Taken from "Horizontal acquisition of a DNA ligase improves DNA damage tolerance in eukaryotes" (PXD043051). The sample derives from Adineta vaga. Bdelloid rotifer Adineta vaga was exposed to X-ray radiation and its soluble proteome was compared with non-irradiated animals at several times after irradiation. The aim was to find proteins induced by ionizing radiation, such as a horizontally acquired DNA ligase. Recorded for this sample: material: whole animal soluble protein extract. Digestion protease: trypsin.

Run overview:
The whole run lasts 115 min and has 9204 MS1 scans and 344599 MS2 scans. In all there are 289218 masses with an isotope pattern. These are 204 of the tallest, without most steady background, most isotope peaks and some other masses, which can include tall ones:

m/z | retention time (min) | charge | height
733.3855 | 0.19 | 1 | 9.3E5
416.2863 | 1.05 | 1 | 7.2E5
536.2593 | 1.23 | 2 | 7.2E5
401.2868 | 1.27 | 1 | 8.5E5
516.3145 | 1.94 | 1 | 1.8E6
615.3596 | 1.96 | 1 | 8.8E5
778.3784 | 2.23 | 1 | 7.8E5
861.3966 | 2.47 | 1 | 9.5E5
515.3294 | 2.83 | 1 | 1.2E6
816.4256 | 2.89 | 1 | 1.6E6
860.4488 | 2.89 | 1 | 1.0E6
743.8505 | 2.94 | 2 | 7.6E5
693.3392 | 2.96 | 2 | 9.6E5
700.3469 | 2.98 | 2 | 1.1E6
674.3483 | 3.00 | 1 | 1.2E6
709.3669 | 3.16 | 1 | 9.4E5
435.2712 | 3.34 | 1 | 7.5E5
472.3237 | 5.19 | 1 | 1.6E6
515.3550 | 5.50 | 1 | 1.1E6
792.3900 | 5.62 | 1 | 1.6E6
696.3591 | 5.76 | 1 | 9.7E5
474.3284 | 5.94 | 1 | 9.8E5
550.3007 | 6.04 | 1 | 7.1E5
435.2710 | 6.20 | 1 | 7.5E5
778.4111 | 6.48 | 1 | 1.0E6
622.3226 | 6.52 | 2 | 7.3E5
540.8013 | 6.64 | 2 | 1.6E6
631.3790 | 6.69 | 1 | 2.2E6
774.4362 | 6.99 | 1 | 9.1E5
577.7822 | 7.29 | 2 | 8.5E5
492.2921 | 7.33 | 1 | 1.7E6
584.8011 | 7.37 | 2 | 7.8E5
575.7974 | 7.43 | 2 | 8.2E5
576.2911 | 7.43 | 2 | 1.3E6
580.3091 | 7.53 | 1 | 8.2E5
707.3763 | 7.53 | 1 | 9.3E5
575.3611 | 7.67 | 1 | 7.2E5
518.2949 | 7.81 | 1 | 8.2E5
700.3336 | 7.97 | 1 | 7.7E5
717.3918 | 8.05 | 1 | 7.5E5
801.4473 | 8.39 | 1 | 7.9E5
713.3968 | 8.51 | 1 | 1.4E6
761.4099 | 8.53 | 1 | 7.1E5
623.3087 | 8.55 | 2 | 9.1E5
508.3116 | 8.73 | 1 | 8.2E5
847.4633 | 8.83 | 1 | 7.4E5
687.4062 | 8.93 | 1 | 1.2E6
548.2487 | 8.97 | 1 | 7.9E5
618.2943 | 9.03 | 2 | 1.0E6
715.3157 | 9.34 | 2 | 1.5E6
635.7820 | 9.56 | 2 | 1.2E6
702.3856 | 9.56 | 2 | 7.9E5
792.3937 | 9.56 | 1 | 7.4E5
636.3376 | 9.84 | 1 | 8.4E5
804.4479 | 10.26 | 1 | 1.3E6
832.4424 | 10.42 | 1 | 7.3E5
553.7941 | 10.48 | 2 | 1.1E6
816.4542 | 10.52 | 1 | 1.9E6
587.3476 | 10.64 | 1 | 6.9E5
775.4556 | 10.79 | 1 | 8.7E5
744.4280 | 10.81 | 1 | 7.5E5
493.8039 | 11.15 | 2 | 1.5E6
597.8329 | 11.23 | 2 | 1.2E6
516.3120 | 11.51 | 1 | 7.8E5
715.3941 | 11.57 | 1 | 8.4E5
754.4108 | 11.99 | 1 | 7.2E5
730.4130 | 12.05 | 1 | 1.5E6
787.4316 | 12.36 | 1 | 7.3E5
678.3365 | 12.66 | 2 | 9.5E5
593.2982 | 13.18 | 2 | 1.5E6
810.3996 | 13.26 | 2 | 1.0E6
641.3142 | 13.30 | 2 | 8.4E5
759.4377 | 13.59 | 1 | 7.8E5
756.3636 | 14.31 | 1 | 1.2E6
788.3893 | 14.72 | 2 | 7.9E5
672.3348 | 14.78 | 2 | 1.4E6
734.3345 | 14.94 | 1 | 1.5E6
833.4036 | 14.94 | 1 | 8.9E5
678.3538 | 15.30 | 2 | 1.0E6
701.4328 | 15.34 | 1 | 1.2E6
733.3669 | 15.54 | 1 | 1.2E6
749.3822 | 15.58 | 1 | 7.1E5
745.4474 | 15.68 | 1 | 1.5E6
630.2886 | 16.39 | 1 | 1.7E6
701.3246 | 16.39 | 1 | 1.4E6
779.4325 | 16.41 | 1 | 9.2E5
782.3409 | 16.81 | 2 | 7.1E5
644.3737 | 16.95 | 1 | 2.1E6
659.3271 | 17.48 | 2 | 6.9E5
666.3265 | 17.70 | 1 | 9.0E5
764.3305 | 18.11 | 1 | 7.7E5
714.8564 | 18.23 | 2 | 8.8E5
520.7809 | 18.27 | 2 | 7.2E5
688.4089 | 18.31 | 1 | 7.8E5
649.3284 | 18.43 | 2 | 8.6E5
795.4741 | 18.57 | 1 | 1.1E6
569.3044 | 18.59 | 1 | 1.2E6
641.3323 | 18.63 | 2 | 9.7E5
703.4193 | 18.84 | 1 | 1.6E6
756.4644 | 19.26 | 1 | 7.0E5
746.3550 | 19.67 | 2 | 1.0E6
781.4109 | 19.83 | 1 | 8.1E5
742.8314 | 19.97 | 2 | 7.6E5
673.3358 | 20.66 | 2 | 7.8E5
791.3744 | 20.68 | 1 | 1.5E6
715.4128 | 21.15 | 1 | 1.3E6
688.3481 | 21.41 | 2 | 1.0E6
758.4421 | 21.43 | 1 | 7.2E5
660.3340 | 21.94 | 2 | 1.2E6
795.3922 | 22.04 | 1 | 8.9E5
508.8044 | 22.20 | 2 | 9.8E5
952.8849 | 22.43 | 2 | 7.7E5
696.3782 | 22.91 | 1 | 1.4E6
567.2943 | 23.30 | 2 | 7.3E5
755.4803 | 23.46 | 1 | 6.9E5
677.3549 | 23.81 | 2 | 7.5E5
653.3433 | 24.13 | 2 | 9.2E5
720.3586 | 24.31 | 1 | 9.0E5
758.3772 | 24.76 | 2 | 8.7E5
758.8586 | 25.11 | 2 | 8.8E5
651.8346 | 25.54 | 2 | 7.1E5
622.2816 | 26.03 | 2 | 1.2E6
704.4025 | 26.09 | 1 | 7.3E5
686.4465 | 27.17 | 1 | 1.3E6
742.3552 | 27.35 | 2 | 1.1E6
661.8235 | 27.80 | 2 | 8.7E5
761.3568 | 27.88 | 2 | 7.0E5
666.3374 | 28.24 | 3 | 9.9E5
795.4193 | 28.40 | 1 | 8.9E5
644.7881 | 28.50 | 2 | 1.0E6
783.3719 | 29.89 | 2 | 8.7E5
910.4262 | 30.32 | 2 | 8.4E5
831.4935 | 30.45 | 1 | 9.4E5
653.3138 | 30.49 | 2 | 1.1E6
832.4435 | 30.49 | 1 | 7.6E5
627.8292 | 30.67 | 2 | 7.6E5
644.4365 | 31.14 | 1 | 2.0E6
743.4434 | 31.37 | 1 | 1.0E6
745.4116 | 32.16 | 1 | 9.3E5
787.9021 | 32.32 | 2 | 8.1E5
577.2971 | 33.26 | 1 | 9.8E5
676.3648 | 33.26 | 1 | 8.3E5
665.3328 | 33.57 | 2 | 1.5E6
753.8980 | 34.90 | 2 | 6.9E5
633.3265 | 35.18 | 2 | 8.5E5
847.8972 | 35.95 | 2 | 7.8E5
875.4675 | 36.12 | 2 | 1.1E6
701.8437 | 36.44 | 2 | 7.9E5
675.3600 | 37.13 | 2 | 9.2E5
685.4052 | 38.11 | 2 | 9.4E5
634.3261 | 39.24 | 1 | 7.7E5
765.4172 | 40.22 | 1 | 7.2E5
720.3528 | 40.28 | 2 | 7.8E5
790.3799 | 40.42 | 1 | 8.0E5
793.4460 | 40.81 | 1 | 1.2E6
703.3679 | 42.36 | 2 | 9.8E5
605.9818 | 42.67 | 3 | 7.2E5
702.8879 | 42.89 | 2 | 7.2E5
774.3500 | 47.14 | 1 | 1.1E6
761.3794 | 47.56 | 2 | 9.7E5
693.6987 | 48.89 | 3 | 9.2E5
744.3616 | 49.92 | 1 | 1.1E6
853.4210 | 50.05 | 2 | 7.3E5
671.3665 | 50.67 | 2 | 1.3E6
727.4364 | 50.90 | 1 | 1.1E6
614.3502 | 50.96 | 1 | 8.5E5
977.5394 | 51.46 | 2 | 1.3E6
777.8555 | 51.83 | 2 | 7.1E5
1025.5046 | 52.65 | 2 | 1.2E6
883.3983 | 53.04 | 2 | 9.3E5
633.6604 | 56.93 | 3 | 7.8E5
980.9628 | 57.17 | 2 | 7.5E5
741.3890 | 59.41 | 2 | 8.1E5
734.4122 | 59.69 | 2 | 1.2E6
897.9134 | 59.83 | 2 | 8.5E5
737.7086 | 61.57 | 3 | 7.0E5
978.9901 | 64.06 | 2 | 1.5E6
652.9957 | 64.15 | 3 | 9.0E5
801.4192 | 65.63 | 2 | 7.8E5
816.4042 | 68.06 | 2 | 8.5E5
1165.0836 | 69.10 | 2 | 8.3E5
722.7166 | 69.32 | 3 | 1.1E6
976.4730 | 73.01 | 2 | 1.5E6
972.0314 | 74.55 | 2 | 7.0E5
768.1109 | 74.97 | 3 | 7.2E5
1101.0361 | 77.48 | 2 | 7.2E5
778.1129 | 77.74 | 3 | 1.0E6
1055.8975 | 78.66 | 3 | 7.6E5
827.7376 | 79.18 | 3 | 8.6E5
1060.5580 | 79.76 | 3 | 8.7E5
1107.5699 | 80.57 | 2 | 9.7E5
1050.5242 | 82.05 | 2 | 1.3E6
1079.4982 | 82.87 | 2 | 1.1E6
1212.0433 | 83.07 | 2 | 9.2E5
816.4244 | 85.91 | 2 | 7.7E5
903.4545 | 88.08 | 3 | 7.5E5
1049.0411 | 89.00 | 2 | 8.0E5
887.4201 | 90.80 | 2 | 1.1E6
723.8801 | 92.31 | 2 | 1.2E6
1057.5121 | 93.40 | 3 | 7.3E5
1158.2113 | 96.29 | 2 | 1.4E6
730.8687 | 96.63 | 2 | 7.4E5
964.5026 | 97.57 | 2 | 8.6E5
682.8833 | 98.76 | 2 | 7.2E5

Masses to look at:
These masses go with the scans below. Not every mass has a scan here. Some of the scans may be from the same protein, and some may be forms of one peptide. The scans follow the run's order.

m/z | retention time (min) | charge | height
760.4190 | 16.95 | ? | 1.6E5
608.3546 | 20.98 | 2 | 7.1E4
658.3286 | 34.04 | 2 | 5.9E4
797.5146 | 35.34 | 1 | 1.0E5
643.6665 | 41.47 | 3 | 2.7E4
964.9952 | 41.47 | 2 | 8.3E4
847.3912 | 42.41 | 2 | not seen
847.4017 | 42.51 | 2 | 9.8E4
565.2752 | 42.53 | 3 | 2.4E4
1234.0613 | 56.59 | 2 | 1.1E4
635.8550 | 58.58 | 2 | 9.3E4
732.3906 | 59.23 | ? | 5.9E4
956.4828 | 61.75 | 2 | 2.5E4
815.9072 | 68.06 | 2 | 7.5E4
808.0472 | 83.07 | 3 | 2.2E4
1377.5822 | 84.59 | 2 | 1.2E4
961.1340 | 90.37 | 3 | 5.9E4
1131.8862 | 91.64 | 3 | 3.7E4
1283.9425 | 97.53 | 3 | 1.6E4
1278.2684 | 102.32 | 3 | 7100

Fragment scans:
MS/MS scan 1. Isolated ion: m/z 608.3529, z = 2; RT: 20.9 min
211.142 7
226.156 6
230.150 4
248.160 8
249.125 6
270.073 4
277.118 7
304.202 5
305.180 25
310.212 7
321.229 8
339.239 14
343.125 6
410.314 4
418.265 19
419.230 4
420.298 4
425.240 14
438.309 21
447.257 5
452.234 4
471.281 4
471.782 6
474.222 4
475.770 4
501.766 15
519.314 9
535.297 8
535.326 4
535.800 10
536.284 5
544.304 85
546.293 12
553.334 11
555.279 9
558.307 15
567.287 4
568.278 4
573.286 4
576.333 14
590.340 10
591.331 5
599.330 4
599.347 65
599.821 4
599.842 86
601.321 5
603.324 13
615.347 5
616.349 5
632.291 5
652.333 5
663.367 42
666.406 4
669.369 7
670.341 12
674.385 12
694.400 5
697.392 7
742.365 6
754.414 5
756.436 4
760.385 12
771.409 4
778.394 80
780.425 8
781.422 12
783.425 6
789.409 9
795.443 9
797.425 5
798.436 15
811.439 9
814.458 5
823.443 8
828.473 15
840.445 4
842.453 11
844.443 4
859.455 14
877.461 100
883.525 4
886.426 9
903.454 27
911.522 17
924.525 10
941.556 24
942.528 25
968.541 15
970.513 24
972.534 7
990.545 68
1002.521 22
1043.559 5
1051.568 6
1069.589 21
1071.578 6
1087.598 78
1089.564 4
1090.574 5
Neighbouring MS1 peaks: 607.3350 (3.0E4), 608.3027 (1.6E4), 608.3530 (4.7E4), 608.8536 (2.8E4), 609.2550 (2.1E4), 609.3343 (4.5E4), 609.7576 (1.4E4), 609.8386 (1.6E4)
Possible peptides:
#1 KPLVDSGTLGTK - very high
Ions assigned: 226.156 is b2 | 230.150 is y2-18 | 248.160 is y2 | 305.180 is y3 | 310.212 is int PLV | 321.229 is b3-18 | 339.239 is b3 | 410.314 is a4 | 418.265 is y4 | 420.298 is b4-18 | 425.240 is int PLVD | 438.309 is b4 | 447.257 is b9-18^2+ | 475.770 is b10-18^2+ | 519.314 is y5 | 535.297 is b11^2+ | 535.326 is b5-18 | 535.800 is b11^2+ iso1 | 544.304 is y11^2+ | 553.334 is b5 | 576.333 is y6 | 599.347 is parent-18^2+ | 599.842 is parent-17^2+ | 663.367 is y7 | 697.392 is b7 | 760.385 is y8-18 | 778.394 is y8 | 780.425 is b8-18 | 798.436 is b8 | 859.455 is y9-18 | 877.461 is y9 | 883.525 is a9 | 911.522 is b9 | 968.541 is b10 | 972.534 is y10-18 | 990.545 is y10 | 1051.568 is b11-18 | 1069.589 is b11 | 1087.598 is y11

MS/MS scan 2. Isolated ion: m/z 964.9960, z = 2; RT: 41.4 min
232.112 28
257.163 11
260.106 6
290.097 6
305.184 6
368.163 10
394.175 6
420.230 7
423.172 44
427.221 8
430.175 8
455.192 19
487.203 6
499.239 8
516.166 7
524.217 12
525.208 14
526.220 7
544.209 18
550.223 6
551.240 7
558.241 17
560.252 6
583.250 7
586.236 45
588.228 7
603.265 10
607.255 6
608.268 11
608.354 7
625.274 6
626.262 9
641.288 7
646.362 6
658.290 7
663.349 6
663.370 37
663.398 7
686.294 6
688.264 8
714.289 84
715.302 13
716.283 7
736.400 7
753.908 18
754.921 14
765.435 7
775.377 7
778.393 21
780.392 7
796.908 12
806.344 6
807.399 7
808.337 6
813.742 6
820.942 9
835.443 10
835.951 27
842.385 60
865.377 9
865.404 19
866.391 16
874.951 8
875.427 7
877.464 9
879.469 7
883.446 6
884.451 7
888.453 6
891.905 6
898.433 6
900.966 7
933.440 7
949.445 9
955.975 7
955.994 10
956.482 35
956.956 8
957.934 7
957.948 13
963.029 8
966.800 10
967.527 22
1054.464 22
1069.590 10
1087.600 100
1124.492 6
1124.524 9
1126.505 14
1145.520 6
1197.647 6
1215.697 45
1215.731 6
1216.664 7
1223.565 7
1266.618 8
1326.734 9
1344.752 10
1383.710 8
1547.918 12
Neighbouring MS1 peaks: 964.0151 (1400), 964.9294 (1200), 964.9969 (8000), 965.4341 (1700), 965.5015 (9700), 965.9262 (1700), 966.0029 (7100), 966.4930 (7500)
Relative to scan 1, this peptide measures about 713.29 Da heavier. The peaks in common include scan 1's y3, y7, y8, y9 and y11. Moved by the same mass: scan 1's b5 to 1266.618 (b10 here).
Possible peptides:
#1 C[+57.0215]VYYQKPLVDSGTLGTK - very high
Ions assigned: 232.112 is a2 | 260.106 is b2 | 305.184 is y3 | 423.172 is b3 | 455.192 is int YYQ | 558.241 is a4 | 586.236 is b4 | 608.354 is y12^2+ | 663.370 is y7 | 686.294 is a5 | 714.289 is b5 | 753.908 is y14^2+ | 778.393 is y8 | 835.443 is y15^2+ | 842.385 is b6 | 877.464 is y9 | 955.994 is parent-18^2+ | 956.482 is parent-17^2+ | 1069.590 is y11-18 | 1087.600 is y11 | 1215.697 is y12 | 1266.618 is b10 | 1326.734 is y13-17

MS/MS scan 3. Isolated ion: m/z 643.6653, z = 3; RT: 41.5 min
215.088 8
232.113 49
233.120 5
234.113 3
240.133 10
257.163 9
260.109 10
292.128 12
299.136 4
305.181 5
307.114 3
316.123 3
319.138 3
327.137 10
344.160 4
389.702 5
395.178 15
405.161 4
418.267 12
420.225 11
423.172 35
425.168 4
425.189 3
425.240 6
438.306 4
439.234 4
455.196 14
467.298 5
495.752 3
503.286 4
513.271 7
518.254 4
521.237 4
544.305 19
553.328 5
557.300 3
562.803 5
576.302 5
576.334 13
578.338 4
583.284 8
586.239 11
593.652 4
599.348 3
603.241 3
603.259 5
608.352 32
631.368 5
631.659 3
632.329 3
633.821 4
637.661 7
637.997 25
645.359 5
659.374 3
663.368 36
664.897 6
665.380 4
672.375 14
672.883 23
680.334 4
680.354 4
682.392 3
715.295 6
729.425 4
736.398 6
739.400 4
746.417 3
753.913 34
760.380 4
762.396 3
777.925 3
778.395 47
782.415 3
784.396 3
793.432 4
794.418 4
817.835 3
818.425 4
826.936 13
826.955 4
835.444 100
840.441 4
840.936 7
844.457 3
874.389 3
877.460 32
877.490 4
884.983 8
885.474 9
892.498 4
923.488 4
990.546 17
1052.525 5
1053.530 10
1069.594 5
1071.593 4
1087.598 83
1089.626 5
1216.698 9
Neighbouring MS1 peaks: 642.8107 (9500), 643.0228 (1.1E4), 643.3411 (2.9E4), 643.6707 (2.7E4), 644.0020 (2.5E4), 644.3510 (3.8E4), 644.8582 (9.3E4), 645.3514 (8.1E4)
Same neutral mass as scan 2, at another charge and at about the same time. Shared peaks include that scan's y3, y7, y8, y9, y11, y12^2+, y14^2+ and y15^2+.
Possible peptides:
#1 C[+57.0215]VYYQKPLVDSGTLGTK - very high
Ions assigned: 232.113 is a2 | 257.163 is int QK | 260.109 is b2 | 292.128 is int YQ | 305.181 is y3 | 327.137 is int YY | 389.702 is y8^2+ | 395.178 is a3 | 405.161 is b3-18 | 418.267 is y4 | 420.225 is int YQK | 423.172 is b3 | 425.240 is int PLVD | 438.306 is int KPLV | 439.234 is y9^2+ | 455.196 is int YYQ | 467.298 is int QKPL | 518.254 is b8-17^2+ | 544.305 is y11^2+ | 557.300 is y15^3+ | 576.302 is b9^2+ | 576.334 is y6 | 586.239 is b4 | 599.348 is y12-18^2+ | 608.352 is y12^2+ | 633.821 is b10^2+ | 637.661 is parent-18^3+ | 637.997 is parent-17^3+ | 645.359 is y7-18 | 663.368 is y7 | 672.375 is y13^2+ | 753.913 is y14^2+ | 760.380 is y8-18 | 778.395 is y8 | 826.936 is y15-17^2+ | 835.444 is y15^2+ | 877.460 is y9 | 884.983 is y16^2+ | 990.546 is y10 | 1052.525 is b8 | 1069.594 is y11-18 | 1087.598 is y11

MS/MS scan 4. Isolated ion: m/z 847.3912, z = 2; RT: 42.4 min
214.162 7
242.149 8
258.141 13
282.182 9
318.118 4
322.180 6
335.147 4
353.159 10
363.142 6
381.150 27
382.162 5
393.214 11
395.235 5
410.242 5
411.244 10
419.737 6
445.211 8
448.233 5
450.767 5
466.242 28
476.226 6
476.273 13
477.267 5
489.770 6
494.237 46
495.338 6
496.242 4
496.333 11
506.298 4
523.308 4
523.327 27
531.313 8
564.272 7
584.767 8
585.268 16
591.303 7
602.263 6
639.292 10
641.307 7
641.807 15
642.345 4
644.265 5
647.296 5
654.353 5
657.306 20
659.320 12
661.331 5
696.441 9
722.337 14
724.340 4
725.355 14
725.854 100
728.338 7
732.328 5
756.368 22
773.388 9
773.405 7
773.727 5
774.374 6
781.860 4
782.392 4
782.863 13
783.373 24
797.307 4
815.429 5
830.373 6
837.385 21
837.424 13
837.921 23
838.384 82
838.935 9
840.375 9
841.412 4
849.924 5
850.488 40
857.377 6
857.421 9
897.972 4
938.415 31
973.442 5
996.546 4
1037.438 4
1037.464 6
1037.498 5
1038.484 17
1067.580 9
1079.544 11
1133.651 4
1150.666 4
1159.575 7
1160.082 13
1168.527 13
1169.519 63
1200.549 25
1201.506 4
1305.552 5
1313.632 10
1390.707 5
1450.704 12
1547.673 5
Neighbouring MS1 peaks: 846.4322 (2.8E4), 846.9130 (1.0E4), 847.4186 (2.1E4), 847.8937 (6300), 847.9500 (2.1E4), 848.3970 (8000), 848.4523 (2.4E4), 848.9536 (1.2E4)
Possible peptides:
#1 EGGHIYVTDMDSIEK - very high
Ions assigned: 258.141 is y2-18 | 353.159 is a4 | 363.142 is b4-18 | 381.150 is b4 | 466.242 is a5 | 476.226 is b5-18 | 476.273 is y4 | 494.237 is b5 | 591.303 is y5 | 639.292 is b6-18 | 644.265 is b12-18^2+ | 657.306 is b6 | 722.337 is y6 | 725.854 is y12^2+ | 756.368 is b7 | 782.863 is y14^2+ | 838.384 is parent-18^2+ | 857.421 is b8 | 938.415 is y8 | 1037.498 is y9 | 1200.549 is y10 | 1305.552 is b12 | 1313.632 is y11 | 1450.704 is y12 | 1547.673 is b14

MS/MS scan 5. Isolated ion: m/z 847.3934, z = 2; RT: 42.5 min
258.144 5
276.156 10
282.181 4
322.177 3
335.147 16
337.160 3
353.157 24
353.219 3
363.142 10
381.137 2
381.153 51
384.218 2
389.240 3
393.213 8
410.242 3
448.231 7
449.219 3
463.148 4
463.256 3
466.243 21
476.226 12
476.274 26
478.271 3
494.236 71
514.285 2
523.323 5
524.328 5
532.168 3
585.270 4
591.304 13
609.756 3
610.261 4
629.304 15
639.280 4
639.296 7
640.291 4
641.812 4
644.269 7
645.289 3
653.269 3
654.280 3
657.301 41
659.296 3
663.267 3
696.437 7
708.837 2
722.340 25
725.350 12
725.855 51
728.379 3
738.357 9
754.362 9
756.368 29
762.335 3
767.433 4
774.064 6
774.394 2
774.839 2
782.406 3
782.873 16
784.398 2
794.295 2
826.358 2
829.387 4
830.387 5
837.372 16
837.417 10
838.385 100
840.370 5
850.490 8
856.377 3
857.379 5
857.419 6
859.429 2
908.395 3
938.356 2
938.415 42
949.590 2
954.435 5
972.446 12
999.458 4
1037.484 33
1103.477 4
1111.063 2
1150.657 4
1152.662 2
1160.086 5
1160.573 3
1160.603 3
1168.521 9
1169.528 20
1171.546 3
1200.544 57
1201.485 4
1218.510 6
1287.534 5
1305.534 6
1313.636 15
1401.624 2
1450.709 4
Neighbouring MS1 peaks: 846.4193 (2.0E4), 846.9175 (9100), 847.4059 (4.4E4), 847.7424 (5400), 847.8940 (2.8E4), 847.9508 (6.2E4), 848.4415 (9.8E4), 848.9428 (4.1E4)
The same precursor as scan 4 and at about the same time. Shared peaks include that scan's y6, y8, y9, y10, y11, y12, y12^2+ and y14^2+.
Possible peptides:
#1 EGGHIYVTDMDSIEK - very high
Ions assigned: 258.144 is y2-18 | 276.156 is y2 | 353.157 is a4 | 363.142 is b4-18 | 381.153 is b4 | 389.240 is y3 | 463.148 is int TDMD | 466.243 is a5 | 476.226 is b5-18 | 476.274 is y4 | 494.236 is b5 | 591.304 is y5 | 609.756 is b11^2+ | 610.261 is b11^2+ iso1 | 629.304 is a6 | 639.296 is b6-18 | 644.269 is b12-18^2+ | 653.269 is b12^2+ | 657.301 is b6 | 722.340 is y6 | 725.855 is y12^2+ | 728.379 is a7 | 738.357 is b7-18 | 754.362 is y13^2+ | 756.368 is b7 | 782.873 is y14^2+ | 837.372 is y7 | 838.385 is parent-18^2+ | 857.419 is b8 | 938.415 is y8 | 954.435 is b9-18 | 972.446 is b9 | 1037.484 is y9 | 1103.477 is b10 | 1200.544 is y10 | 1218.510 is b11 | 1287.534 is b12-18 | 1305.534 is b12 | 1313.636 is y11 | 1450.709 is y12

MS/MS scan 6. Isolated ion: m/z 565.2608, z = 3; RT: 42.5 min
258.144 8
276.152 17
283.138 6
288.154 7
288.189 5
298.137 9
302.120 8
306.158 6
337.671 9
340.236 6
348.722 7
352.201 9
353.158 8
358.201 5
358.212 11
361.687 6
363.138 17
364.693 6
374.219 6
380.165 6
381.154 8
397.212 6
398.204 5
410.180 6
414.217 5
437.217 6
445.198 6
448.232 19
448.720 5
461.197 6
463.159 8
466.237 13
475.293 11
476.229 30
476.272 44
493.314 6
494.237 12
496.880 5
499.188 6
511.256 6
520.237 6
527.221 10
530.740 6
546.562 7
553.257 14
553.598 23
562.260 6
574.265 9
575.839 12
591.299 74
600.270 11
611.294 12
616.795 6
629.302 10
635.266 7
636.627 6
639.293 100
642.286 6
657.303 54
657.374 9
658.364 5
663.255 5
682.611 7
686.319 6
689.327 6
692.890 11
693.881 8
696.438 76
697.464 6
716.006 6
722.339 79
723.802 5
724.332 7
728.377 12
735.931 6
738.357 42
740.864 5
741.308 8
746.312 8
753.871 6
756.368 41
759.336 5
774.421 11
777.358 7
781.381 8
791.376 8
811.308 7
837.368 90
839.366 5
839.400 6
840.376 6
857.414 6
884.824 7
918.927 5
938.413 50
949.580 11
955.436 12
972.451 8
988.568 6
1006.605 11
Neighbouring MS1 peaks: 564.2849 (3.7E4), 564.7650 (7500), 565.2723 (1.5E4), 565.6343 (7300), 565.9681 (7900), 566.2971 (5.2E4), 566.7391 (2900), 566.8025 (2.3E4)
Same neutral mass as scan 4, at another charge and at about the same time. Recurring here: that scan's b5, b6, b7, b8, y4, y5, y6 and y8.
Possible peptides:
#1 EGGHIYVTDMDSIEK - very high
Ions assigned: 258.144 is y2-18 | 276.152 is y2 | 353.158 is y6-17^2+ | 363.138 is b4-18 | 381.154 is b4 | 410.180 is y7-18^2+ | 414.217 is int HIY | 461.197 is y8-17^2+ | 476.229 is b5-18 | 476.272 is y4 | 494.237 is b5 | 591.299 is y5 | 629.302 is a6 | 639.293 is b6-18 | 657.303 is b6 | 722.339 is y6 | 728.377 is a7 | 738.357 is b7-18 | 756.368 is b7 | 837.368 is y7 | 839.400 is b8-18 | 857.414 is b8 | 938.413 is y8 | 972.451 is b9

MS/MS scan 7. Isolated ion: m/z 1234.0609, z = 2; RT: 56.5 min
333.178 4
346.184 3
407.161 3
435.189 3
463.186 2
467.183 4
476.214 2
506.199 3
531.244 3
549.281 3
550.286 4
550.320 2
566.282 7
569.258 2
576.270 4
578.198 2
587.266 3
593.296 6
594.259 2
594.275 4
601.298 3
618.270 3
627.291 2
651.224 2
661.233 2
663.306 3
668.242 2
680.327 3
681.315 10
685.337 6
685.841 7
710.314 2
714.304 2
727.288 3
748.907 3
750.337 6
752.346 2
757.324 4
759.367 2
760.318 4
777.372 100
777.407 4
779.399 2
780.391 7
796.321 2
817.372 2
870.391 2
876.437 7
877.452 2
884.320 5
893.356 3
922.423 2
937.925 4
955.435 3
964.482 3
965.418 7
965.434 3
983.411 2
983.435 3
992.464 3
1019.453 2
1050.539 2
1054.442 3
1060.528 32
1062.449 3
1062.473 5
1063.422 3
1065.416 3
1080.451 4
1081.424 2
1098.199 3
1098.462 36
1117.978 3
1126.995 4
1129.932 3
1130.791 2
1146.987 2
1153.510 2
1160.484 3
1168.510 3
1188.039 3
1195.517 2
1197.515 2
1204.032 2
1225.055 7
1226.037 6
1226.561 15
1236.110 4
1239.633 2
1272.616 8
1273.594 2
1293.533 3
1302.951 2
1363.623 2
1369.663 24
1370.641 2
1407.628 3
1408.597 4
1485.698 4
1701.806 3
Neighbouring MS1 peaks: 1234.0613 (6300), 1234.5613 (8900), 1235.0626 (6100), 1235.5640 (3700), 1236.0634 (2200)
Possible peptides:
#1 LTESYSSTNDPPDPSVPMC[+57.0215]TLR - very high
Ions assigned: 549.281 is y4 | 566.282 is a5 | 576.270 is b5-18 | 593.296 is int PPDPSV | 594.275 is b5 | 663.306 is b6-18 | 680.327 is y5 | 681.315 is b6 | 685.337 is y12^2+ | 685.841 is y12^2+ iso1 | 750.337 is b7-18 | 759.367 is y6-18 | 777.372 is y6 | 876.437 is y7 | 955.435 is a9 | 965.418 is b9-18 | 983.435 is b9 | 1060.528 is y9 | 1062.473 is y19^2+ | 1080.451 is b10-18 | 1081.424 is b10-17 | 1098.462 is b10 | 1117.978 is y20-18^2+ | 1126.995 is y20^2+ | 1168.510 is y21-18^2+ | 1195.517 is b11 | 1225.055 is parent-18^2+ | 1272.616 is y11 | 1369.663 is y12

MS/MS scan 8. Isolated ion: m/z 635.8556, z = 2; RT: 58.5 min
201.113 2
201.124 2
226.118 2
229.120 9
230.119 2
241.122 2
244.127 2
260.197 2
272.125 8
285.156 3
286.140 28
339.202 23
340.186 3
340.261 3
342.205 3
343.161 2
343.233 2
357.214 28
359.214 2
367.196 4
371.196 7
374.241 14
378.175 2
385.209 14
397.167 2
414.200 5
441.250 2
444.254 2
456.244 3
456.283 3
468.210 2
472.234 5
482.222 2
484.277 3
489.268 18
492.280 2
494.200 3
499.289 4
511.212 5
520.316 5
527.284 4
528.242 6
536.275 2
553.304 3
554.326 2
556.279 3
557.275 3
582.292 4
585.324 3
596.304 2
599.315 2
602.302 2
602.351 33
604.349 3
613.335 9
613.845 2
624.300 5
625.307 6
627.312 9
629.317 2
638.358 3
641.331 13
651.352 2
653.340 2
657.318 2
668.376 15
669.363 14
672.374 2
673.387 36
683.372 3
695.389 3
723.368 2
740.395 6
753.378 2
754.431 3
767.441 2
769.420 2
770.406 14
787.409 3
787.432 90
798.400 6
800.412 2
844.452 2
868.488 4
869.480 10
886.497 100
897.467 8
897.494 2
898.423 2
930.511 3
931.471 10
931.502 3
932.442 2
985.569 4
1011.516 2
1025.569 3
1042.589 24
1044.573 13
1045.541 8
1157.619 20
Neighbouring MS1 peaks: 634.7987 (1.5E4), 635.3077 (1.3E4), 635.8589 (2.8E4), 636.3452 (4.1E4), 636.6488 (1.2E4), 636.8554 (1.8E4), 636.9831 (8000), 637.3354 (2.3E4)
Possible peptides: no reliable match

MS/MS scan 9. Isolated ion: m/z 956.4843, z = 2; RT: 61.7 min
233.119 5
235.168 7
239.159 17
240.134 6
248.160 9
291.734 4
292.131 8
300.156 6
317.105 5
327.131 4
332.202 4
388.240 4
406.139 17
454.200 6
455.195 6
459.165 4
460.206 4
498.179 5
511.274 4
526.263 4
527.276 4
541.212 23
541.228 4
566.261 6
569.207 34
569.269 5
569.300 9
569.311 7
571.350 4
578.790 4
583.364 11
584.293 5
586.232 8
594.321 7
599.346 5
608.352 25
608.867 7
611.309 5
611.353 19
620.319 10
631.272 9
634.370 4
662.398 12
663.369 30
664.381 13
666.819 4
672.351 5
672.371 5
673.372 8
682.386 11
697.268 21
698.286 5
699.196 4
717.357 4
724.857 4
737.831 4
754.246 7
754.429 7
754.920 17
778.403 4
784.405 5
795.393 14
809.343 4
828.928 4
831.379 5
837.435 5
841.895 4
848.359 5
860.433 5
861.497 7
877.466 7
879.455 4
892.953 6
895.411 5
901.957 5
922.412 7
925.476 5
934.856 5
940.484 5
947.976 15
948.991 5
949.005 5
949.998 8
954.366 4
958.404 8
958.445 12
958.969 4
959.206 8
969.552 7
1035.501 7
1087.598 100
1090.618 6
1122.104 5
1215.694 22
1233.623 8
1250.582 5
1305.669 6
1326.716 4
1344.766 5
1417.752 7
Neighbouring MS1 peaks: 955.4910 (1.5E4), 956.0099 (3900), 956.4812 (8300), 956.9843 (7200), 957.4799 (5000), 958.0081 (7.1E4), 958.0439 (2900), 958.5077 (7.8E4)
Against scan 3, this peptide measures about 17.02 Da lighter. The peaks in common include scan 3's y7, y8, y9, y11, y12^2+ and y13^2+. Shifted by that mass: scan 3's b4 to 569.207, b8 to 1035.501.
Possible peptides:
#1 C[+39.9949]VYYQKPLVDSGTLGTK - moderate
Ions assigned: 248.160 is y2 | 406.139 is b3 | 455.195 is int YYQ | 541.212 is a4 | 569.207 is b4 | 599.346 is y12-18^2+ | 608.352 is y12^2+ | 663.369 is y7 | 672.371 is y13^2+ | 697.268 is b5 | 778.403 is y8 | 795.393 is b14-18^2+ | 860.433 is y9-17 | 877.466 is y9 | 922.412 is b7 | 947.976 is parent-17^2+ | 1035.501 is b8 | 1087.598 is y11 | 1215.694 is y12 | 1326.716 is y13-17

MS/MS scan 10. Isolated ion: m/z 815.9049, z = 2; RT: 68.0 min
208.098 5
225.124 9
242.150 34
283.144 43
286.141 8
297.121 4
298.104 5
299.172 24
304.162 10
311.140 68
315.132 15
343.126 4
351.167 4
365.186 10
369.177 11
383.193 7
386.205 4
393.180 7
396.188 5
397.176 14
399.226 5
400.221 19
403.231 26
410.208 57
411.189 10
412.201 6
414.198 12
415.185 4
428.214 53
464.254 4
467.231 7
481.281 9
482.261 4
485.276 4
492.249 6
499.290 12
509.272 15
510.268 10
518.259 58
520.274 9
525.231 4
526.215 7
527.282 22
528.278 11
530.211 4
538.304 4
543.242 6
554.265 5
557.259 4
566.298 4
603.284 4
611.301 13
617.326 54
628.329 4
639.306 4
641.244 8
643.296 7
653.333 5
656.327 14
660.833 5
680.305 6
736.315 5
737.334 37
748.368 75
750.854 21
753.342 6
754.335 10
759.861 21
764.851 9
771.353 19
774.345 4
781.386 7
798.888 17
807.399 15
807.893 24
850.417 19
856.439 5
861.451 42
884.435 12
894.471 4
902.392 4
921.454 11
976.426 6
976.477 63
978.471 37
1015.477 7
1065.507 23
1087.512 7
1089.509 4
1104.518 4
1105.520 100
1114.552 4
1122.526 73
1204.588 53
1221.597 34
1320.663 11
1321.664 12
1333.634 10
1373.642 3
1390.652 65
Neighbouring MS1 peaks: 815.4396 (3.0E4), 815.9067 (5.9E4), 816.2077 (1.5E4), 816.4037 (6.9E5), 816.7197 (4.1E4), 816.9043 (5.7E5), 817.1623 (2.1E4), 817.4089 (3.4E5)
Possible peptides:
#1 YFVVGSGAIGC[+57.0215]EMLK - very high
Ions assigned: 283.144 is a2 | 311.140 is b2 | 410.208 is b3 | 481.281 is a4 | 509.272 is b4 | 520.274 is y4 | 538.304 is a5 | 566.298 is b5 | 611.301 is y12^2+ | 653.333 is b6 | 660.833 is y13^2+ | 680.305 is y5 | 737.334 is y6 | 781.386 is b8 | 807.399 is parent-17^2+ | 850.417 is y7 | 894.471 is b9 | 921.454 is y8 | 978.471 is y9 | 1065.507 is y10 | 1104.518 is y11-18 | 1105.520 is y11-17 | 1122.526 is y11 | 1204.588 is y12-17 | 1221.597 is y12 | 1320.663 is y13 | 1321.664 is y13 iso1
Probable co-eluting peptide: LQGEVEDLMVDVER (2+), giving 242.150 is b2 | 299.172 is b3 | 304.162 is y2 | 403.231 is y3 | 428.214 is b4 | 518.259 is y4 | 527.282 is b5 | 617.326 is y5 | 656.327 is b6 | 748.368 is y6 | 771.353 is b7 | 861.451 is y7 | 884.435 is b8 | 976.477 is y8 | 1015.477 is b9 | 1333.634 is y11 | 1390.652 is y12

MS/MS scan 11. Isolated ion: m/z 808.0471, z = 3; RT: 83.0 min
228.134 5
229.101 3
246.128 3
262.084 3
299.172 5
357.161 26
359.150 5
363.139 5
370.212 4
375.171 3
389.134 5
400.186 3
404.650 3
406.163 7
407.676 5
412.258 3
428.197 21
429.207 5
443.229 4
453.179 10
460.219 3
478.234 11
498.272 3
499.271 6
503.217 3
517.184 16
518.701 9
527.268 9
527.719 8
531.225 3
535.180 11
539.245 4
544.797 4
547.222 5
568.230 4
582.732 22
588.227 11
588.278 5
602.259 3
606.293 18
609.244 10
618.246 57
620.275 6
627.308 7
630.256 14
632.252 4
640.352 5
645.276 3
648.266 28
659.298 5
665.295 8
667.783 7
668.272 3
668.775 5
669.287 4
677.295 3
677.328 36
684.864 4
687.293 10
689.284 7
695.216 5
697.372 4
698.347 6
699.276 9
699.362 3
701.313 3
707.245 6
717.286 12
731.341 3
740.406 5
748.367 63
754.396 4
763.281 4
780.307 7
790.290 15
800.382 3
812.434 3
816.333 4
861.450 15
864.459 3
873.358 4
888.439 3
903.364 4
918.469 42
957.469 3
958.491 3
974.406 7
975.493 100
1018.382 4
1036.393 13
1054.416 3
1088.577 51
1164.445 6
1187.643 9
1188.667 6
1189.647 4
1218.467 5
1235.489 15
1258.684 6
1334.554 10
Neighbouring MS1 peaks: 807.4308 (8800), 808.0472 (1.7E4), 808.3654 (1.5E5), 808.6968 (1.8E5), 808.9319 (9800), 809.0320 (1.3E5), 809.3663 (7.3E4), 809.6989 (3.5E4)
Possible peptides:
#1 TC[+57.0215]TGDLC[+57.0215]PMQAVIGGIAAQEAMK - low
#2 TC[+57.0215]TGDLC[+57.0215]PMQAVLGGIAAQEAMK - low
Ions assigned (top candidate): 228.134 is int IGG | 229.101 is int PM | 262.084 is b2 | 299.172 is int QAV | 357.161 is int PMQ | 389.134 is int C[+57.0215]PM | 400.186 is int AAQE | 412.258 is int QAVI | 428.197 is int PMQA | 460.219 is y4-18 | 478.234 is y4 | 527.268 is int PMQAV | 535.180 is b5 | 544.797 is y11^2+ | 588.278 is y5-18 | 606.293 is y5 | 620.275 is a6 | 630.256 is b6-18 | 640.352 is int PMQAVI | 648.266 is b6 | 677.328 is y6 | 684.864 is y14-18^2+ | 731.341 is y7-17 | 748.367 is y7 | 790.290 is b7-18 | 861.450 is y8 | 918.469 is y9 | 975.493 is y10 | 1018.382 is b9-18 | 1036.393 is b9 | 1088.577 is y11 | 1164.445 is b10 | 1187.643 is y12 | 1218.467 is b11-17 | 1235.489 is b11 | 1258.684 is y13 | 1334.554 is b12

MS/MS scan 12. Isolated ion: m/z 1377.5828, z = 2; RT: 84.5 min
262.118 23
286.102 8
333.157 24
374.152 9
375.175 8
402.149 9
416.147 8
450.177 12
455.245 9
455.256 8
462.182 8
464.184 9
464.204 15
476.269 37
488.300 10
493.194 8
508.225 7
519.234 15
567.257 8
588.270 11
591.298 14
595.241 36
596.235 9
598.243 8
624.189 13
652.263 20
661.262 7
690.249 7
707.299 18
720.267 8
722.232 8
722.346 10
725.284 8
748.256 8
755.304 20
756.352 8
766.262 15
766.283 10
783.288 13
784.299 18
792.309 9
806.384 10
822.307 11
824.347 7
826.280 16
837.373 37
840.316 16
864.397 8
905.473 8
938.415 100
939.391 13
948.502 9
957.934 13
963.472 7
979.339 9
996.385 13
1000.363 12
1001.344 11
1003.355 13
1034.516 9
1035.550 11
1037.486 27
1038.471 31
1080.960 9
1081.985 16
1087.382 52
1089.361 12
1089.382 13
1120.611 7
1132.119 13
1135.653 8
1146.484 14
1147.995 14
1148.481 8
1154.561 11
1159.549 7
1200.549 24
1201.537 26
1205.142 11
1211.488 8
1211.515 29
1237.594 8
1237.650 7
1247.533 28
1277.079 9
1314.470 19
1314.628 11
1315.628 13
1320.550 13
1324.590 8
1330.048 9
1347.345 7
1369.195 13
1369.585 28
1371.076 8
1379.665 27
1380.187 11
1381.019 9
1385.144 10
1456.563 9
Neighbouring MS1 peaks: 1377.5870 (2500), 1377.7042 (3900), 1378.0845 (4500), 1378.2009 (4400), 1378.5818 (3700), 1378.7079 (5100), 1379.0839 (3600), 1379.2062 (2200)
Against scan 5, the neutral mass is about 1060.38 Da heavier. The peaks in common include scan 5's y4, y5, y6, y7, y8, y9 and y10.
Possible peptides:
#1 NFAMMGLGC[+57.0215]GEGGHIYVTDMDSIEK with a sodium ion in place of a proton (+21.982 Da); the site is not settled - high
Ions assigned: 262.118 is b2 | 333.157 is b3 | 464.204 is b4 | 476.269 is y4 | 591.298 is y5 | 595.241 is b5 | 652.263 is b6 | 722.346 is y6 | 837.373 is y7 | 938.415 is y8 | 1037.486 is y9 | 1200.549 is y10 | 1211.515 is y22^2+ | 1320.550 is y24^2+

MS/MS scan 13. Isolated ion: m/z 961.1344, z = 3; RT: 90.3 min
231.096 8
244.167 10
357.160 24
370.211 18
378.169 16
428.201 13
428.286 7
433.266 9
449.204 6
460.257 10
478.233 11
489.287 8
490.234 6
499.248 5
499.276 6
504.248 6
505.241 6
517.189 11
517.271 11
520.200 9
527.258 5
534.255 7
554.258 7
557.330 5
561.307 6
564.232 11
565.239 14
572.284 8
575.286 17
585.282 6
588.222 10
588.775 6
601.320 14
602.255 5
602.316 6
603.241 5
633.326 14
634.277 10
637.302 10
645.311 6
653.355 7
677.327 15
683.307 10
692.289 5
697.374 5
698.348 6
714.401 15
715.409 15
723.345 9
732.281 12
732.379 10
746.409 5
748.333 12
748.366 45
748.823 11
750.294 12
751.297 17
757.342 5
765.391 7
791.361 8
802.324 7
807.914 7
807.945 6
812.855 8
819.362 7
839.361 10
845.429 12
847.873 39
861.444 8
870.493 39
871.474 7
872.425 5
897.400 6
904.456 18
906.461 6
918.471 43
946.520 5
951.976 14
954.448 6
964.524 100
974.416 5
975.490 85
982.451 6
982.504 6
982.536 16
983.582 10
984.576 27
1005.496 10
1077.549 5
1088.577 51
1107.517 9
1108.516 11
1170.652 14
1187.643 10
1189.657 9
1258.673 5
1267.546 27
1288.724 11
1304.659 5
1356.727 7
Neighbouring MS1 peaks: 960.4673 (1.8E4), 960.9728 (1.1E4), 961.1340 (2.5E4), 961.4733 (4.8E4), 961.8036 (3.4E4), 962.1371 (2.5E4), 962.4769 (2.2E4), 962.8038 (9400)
Possible peptides:
#1 LFAKTC[+57.0215]TGDLC[+57.0215]PMQAVIGGIAAQEAMK - low
#2 LFAKTC[+57.0215]TGDLC[+57.0215]PMQAVLGGIAAQEAMK - low
Ions assigned (top candidate): 357.160 is int PMQ | 478.233 is y4 | 517.189 is int C[+57.0215]PMQ | 677.327 is y6 | 748.333 is b13^2+ | 748.366 is y7 | 807.914 is y16^2+ | 839.361 is b15-17^2+ | 847.873 is b15^2+ | 861.444 is y8 | 918.471 is y9 | 975.490 is y10 | 1088.577 is y11 | 1187.643 is y12 | 1258.673 is y13
Probable co-eluting peptide: TEFADGEWIGVILDEPK (2+), giving 231.096 is b2 | 449.204 is b4 | 564.232 is b5 | 601.320 is y5 | 714.401 is y6 | 750.294 is b7 | 870.493 is y8

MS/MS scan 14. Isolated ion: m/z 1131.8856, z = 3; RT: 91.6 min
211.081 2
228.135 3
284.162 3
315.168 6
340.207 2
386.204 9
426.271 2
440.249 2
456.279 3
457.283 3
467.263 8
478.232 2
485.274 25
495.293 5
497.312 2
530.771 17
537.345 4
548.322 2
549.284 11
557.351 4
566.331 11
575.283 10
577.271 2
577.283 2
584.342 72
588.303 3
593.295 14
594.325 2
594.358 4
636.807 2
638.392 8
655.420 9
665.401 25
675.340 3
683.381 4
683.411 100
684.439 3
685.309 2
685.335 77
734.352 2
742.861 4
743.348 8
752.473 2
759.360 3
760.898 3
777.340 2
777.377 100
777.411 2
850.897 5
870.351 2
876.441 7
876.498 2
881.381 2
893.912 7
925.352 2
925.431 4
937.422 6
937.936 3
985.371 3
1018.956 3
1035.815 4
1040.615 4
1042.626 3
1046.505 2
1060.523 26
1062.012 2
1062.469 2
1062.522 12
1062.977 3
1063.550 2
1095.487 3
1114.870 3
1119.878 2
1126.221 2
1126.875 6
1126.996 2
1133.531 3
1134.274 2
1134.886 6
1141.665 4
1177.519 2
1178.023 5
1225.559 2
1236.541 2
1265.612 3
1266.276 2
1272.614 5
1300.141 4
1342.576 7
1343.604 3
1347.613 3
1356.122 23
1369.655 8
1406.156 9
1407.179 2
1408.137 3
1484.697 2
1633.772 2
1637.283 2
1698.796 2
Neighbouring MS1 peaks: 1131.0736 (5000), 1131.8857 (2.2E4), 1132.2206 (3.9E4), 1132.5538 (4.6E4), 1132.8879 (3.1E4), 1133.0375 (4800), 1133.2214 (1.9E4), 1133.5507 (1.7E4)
Relative to scan 7, this peptide measures about 926.53 Da heavier. The peaks in common include scan 7's y6, y7, y9, y11, y12, y12^2+, y19^2+ and y20^2+.
Possible peptides:
#1 ASVQVVVPFLTESYSSTNDPPDPSVPMC[+57.0215]TLR - very high
Ions assigned: 228.135 is int VQ | 284.162 is int PSV | 315.168 is int SVQ | 386.204 is b4 | 426.271 is int VQVV | 457.283 is int VPFL | 467.263 is b5-18 | 485.274 is b5 | 530.771 is y9^2+ | 549.284 is y4 | 566.331 is b6-18 | 584.342 is b6 | 588.303 is int PFLTE | 593.295 is int PPDPSV | 636.807 is y11^2+ | 655.420 is a7 | 665.401 is b7-18 | 675.340 is int PFLTES | 683.411 is b7 | 685.335 is y12^2+ | 759.360 is y6-18 | 777.377 is y6 | 876.441 is y7 | 893.912 is y16^2+ | 937.422 is y17^2+ | 1018.956 is y18^2+ | 1040.615 is b10 | 1060.523 is y9 | 1062.469 is y19^2+ | 1062.977 is y19^2+ iso1 | 1126.221 is parent-17^3+ | 1126.996 is y20^2+ | 1141.665 is b11 | 1177.519 is y21^2+ | 1178.023 is y21^2+ iso1 | 1225.559 is y22-17^2+ | 1272.614 is y11 | 1347.613 is y24-17^2+ | 1356.122 is y24^2+ | 1369.655 is y12 | 1484.697 is y13

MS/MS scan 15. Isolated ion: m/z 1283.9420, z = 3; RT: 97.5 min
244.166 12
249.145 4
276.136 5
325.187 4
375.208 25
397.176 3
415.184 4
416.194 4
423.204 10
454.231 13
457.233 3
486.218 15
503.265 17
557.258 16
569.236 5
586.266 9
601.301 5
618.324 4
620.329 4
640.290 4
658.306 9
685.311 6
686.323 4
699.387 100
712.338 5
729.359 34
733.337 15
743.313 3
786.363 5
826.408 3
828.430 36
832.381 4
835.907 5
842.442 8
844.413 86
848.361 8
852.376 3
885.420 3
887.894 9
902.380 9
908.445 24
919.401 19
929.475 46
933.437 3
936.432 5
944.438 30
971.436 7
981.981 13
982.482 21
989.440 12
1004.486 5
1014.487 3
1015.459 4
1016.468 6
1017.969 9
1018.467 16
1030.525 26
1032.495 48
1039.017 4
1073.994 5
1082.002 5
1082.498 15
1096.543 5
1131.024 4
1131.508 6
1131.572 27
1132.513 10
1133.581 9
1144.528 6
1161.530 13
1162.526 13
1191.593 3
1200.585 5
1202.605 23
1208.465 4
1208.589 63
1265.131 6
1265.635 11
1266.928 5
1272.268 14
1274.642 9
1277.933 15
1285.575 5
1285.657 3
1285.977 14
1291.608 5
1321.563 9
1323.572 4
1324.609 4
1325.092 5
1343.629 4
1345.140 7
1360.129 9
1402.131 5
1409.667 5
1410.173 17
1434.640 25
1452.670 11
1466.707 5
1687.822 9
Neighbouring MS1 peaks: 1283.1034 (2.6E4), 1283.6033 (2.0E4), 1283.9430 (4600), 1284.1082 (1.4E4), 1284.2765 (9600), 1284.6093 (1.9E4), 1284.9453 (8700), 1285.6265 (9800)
Possible peptides:
#1 QFFYFDAIEC[+57.0215]LPEDVFQPPTEAVTTTENKGSLR - high
Ions assigned: 276.136 is b2 | 423.204 is b3 | 503.265 is y9^2+ | 569.236 is b4-17 | 586.266 is b4 | 733.337 is b5 | 842.442 is y16-17^2+ | 848.361 is b6 | 902.380 is b7-17 | 919.401 is b7 | 1004.486 is a8 | 1014.487 is b8-18 | 1015.459 is b8-17 | 1032.495 is b8 | 1161.530 is b9 | 1162.526 is b9 iso1 | 1208.589 is y22^2+ | 1265.131 is y23^2+ | 1265.635 is y23^2+ iso1 | 1277.933 is parent-18^3+ | 1321.563 is b10 | 1345.140 is y24^2+ | 1409.667 is y25^2+ | 1410.173 is y25^2+ iso1 | 1434.640 is b11

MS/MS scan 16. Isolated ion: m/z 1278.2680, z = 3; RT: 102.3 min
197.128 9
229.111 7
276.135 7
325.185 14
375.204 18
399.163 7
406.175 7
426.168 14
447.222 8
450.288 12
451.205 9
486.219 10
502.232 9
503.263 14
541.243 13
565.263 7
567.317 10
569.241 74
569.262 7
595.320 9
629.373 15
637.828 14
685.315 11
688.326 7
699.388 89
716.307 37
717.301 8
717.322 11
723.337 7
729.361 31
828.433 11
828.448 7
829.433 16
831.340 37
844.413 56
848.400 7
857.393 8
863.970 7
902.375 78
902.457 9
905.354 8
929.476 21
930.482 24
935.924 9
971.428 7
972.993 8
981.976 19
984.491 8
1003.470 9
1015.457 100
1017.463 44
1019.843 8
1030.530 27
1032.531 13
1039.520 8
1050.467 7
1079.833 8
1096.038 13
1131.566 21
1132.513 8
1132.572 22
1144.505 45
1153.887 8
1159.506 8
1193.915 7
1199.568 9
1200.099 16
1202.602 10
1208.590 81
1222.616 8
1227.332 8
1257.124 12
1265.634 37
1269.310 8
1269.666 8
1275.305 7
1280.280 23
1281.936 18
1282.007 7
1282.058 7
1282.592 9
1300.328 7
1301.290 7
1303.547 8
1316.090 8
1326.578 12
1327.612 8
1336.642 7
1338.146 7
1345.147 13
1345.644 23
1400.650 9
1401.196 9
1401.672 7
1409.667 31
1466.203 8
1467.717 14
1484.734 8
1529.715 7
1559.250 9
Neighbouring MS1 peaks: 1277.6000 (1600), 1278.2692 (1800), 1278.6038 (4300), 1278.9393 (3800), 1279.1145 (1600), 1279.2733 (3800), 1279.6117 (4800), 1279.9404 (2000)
Relative to scan 15, the neutral mass is about 17.02 Da lighter. Recurring here: that scan's y9^2+, y22^2+, y24^2+ and y25^2+. Moved by the same mass: scan 15's b3 to 406.175, b4 to 569.241, b5 to 716.307, b6 to 831.340, b7 to 902.375.
Possible peptides:
#1 [-17.0265]-QFFYFDAIEC[+57.0215]LPEDVFQPPTEAVTTTENKGSLR - high
Ions assigned: 375.204 is int VFQ | 406.175 is b3 | 426.168 is int YFD | 447.222 is int FDAI | 503.263 is y9^2+ | 541.243 is a4 | 569.241 is b4 | 716.307 is b5 | 831.340 is b6 | 902.375 is b7 | 1015.457 is b8 | 1144.505 is b9 | 1200.099 is y22-17^2+ | 1208.590 is y22^2+ | 1336.642 is y24-17^2+ | 1345.147 is y24^2+ | 1345.644 is y24^2+ iso1 | 1400.650 is y25-18^2+ | 1401.196 is y25-17^2+ | 1409.667 is y25^2+ | 1466.203 is y26^2+ | 1559.250 is y28^2+

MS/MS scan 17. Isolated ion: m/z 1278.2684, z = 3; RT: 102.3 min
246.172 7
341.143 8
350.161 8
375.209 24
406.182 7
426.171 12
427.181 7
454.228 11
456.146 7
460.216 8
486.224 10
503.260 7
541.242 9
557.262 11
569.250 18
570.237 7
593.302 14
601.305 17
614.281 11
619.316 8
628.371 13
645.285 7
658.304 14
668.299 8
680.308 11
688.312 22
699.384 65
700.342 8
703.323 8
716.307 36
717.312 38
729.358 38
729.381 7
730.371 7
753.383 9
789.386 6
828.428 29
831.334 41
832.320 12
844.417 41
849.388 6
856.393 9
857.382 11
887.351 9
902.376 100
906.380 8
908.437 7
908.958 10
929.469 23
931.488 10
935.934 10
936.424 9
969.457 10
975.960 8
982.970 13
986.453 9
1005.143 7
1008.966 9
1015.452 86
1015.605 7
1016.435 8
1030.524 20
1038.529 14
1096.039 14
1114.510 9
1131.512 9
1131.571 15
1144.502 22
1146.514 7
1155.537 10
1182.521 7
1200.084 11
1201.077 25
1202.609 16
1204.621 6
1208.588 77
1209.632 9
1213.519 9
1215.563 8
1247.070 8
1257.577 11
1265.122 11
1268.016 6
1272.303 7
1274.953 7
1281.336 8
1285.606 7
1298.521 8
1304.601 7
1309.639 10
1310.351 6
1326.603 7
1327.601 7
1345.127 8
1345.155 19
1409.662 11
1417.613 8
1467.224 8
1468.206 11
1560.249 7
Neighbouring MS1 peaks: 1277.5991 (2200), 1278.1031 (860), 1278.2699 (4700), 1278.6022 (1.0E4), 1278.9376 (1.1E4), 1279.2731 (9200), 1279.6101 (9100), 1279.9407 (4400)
Same precursor as scan 16 and at about the same time. Recurring here: that scan's b6, b7, b8, b9, y9^2+, y22^2+, y24^2+ and y25^2+.
Possible peptides:
#1 [-17.0265]-QFFYFDAIEC[+57.0215]LPEDVFQPPTEAVTTTENKGSLR - high
Ions assigned: 406.182 is b3 | 503.260 is y9^2+ | 541.242 is a4 | 569.250 is b4 | 688.312 is a5 | 716.307 is b5 | 831.334 is b6 | 902.376 is b7 | 1015.452 is b8 | 1144.502 is b9 | 1200.084 is y22-17^2+ | 1208.588 is y22^2+ | 1265.122 is y23^2+ | 1345.155 is y24^2+ | 1409.662 is y25^2+ | 1417.613 is b11

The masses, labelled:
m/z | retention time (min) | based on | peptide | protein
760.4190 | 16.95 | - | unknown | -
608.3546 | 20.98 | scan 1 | KPLVDSGTLGTK | E1 ubiquitin-activating enzyme (A0A815BJM5)
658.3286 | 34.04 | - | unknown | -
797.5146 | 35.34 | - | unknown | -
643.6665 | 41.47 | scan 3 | C[+57.0215]VYYQKPLVDSGTLGTK | E1 ubiquitin-activating enzyme (A0A815BJM5)
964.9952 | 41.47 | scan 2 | C[+57.0215]VYYQKPLVDSGTLGTK | E1 ubiquitin-activating enzyme (A0A815BJM5)
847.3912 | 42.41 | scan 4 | EGGHIYVTDMDSIEK | E1 ubiquitin-activating enzyme (A0A815BJM5)
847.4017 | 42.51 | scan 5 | EGGHIYVTDMDSIEK | E1 ubiquitin-activating enzyme (A0A815BJM5)
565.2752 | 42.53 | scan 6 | EGGHIYVTDMDSIEK | E1 ubiquitin-activating enzyme (A0A815BJM5)
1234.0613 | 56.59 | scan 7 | LTESYSSTNDPPDPSVPMC[+57.0215]TLR | E1 ubiquitin-activating enzyme (A0A815BJM5)
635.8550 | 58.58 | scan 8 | unknown | -
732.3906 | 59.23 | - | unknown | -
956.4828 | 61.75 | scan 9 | C[+39.9949]VYYQKPLVDSGTLGTK (uncertain) | E1 ubiquitin-activating enzyme (A0A815BJM5), if the peptide is right
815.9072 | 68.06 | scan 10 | YFVVGSGAIGC[+57.0215]EMLK | E1 ubiquitin-activating enzyme (A0A815BJM5)
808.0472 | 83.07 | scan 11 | TC[+57.0215]TGDLC[+57.0215]PMQAVIGGIAAQEAMK (I or L uncertain) | E1 ubiquitin-activating enzyme (A0A815BJM5)
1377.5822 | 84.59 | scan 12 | NFAMMGLGC[+57.0215]GEGGHIYVTDMDSIEK with a sodium ion in place of a proton (+21.982 Da); the site is not settled | E1 ubiquitin-activating enzyme (A0A815BJM5)
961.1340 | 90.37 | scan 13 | LFAKTC[+57.0215]TGDLC[+57.0215]PMQAVIGGIAAQEAMK (I or L uncertain) | E1 ubiquitin-activating enzyme (A0A815BJM5)
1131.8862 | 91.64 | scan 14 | ASVQVVVPFLTESYSSTNDPPDPSVPMC[+57.0215]TLR | E1 ubiquitin-activating enzyme (A0A815BJM5)
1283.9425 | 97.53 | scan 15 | QFFYFDAIEC[+57.0215]LPEDVFQPPTEAVTTTENKGSLR | E1 ubiquitin-activating enzyme (A0A815BJM5)
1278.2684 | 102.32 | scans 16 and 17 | [-17.0265]-QFFYFDAIEC[+57.0215]LPEDVFQPPTEAVTTTENKGSLR | E1 ubiquitin-activating enzyme (A0A815BJM5)

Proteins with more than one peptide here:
- Scans 1, 2, 3, 4, 5, 6, 7, 10, 11, 12, 13, 14, 15, 16 and 17: 10 peptides of E1 ubiquitin-activating enzyme (EDS130_LOCUS28895, A0A815BJM5, Adineta ricciae). These scans cover residues 465-491, 502-534, 562-601 and 679-726 of its 1806 residues. Scan 9 may belong here too.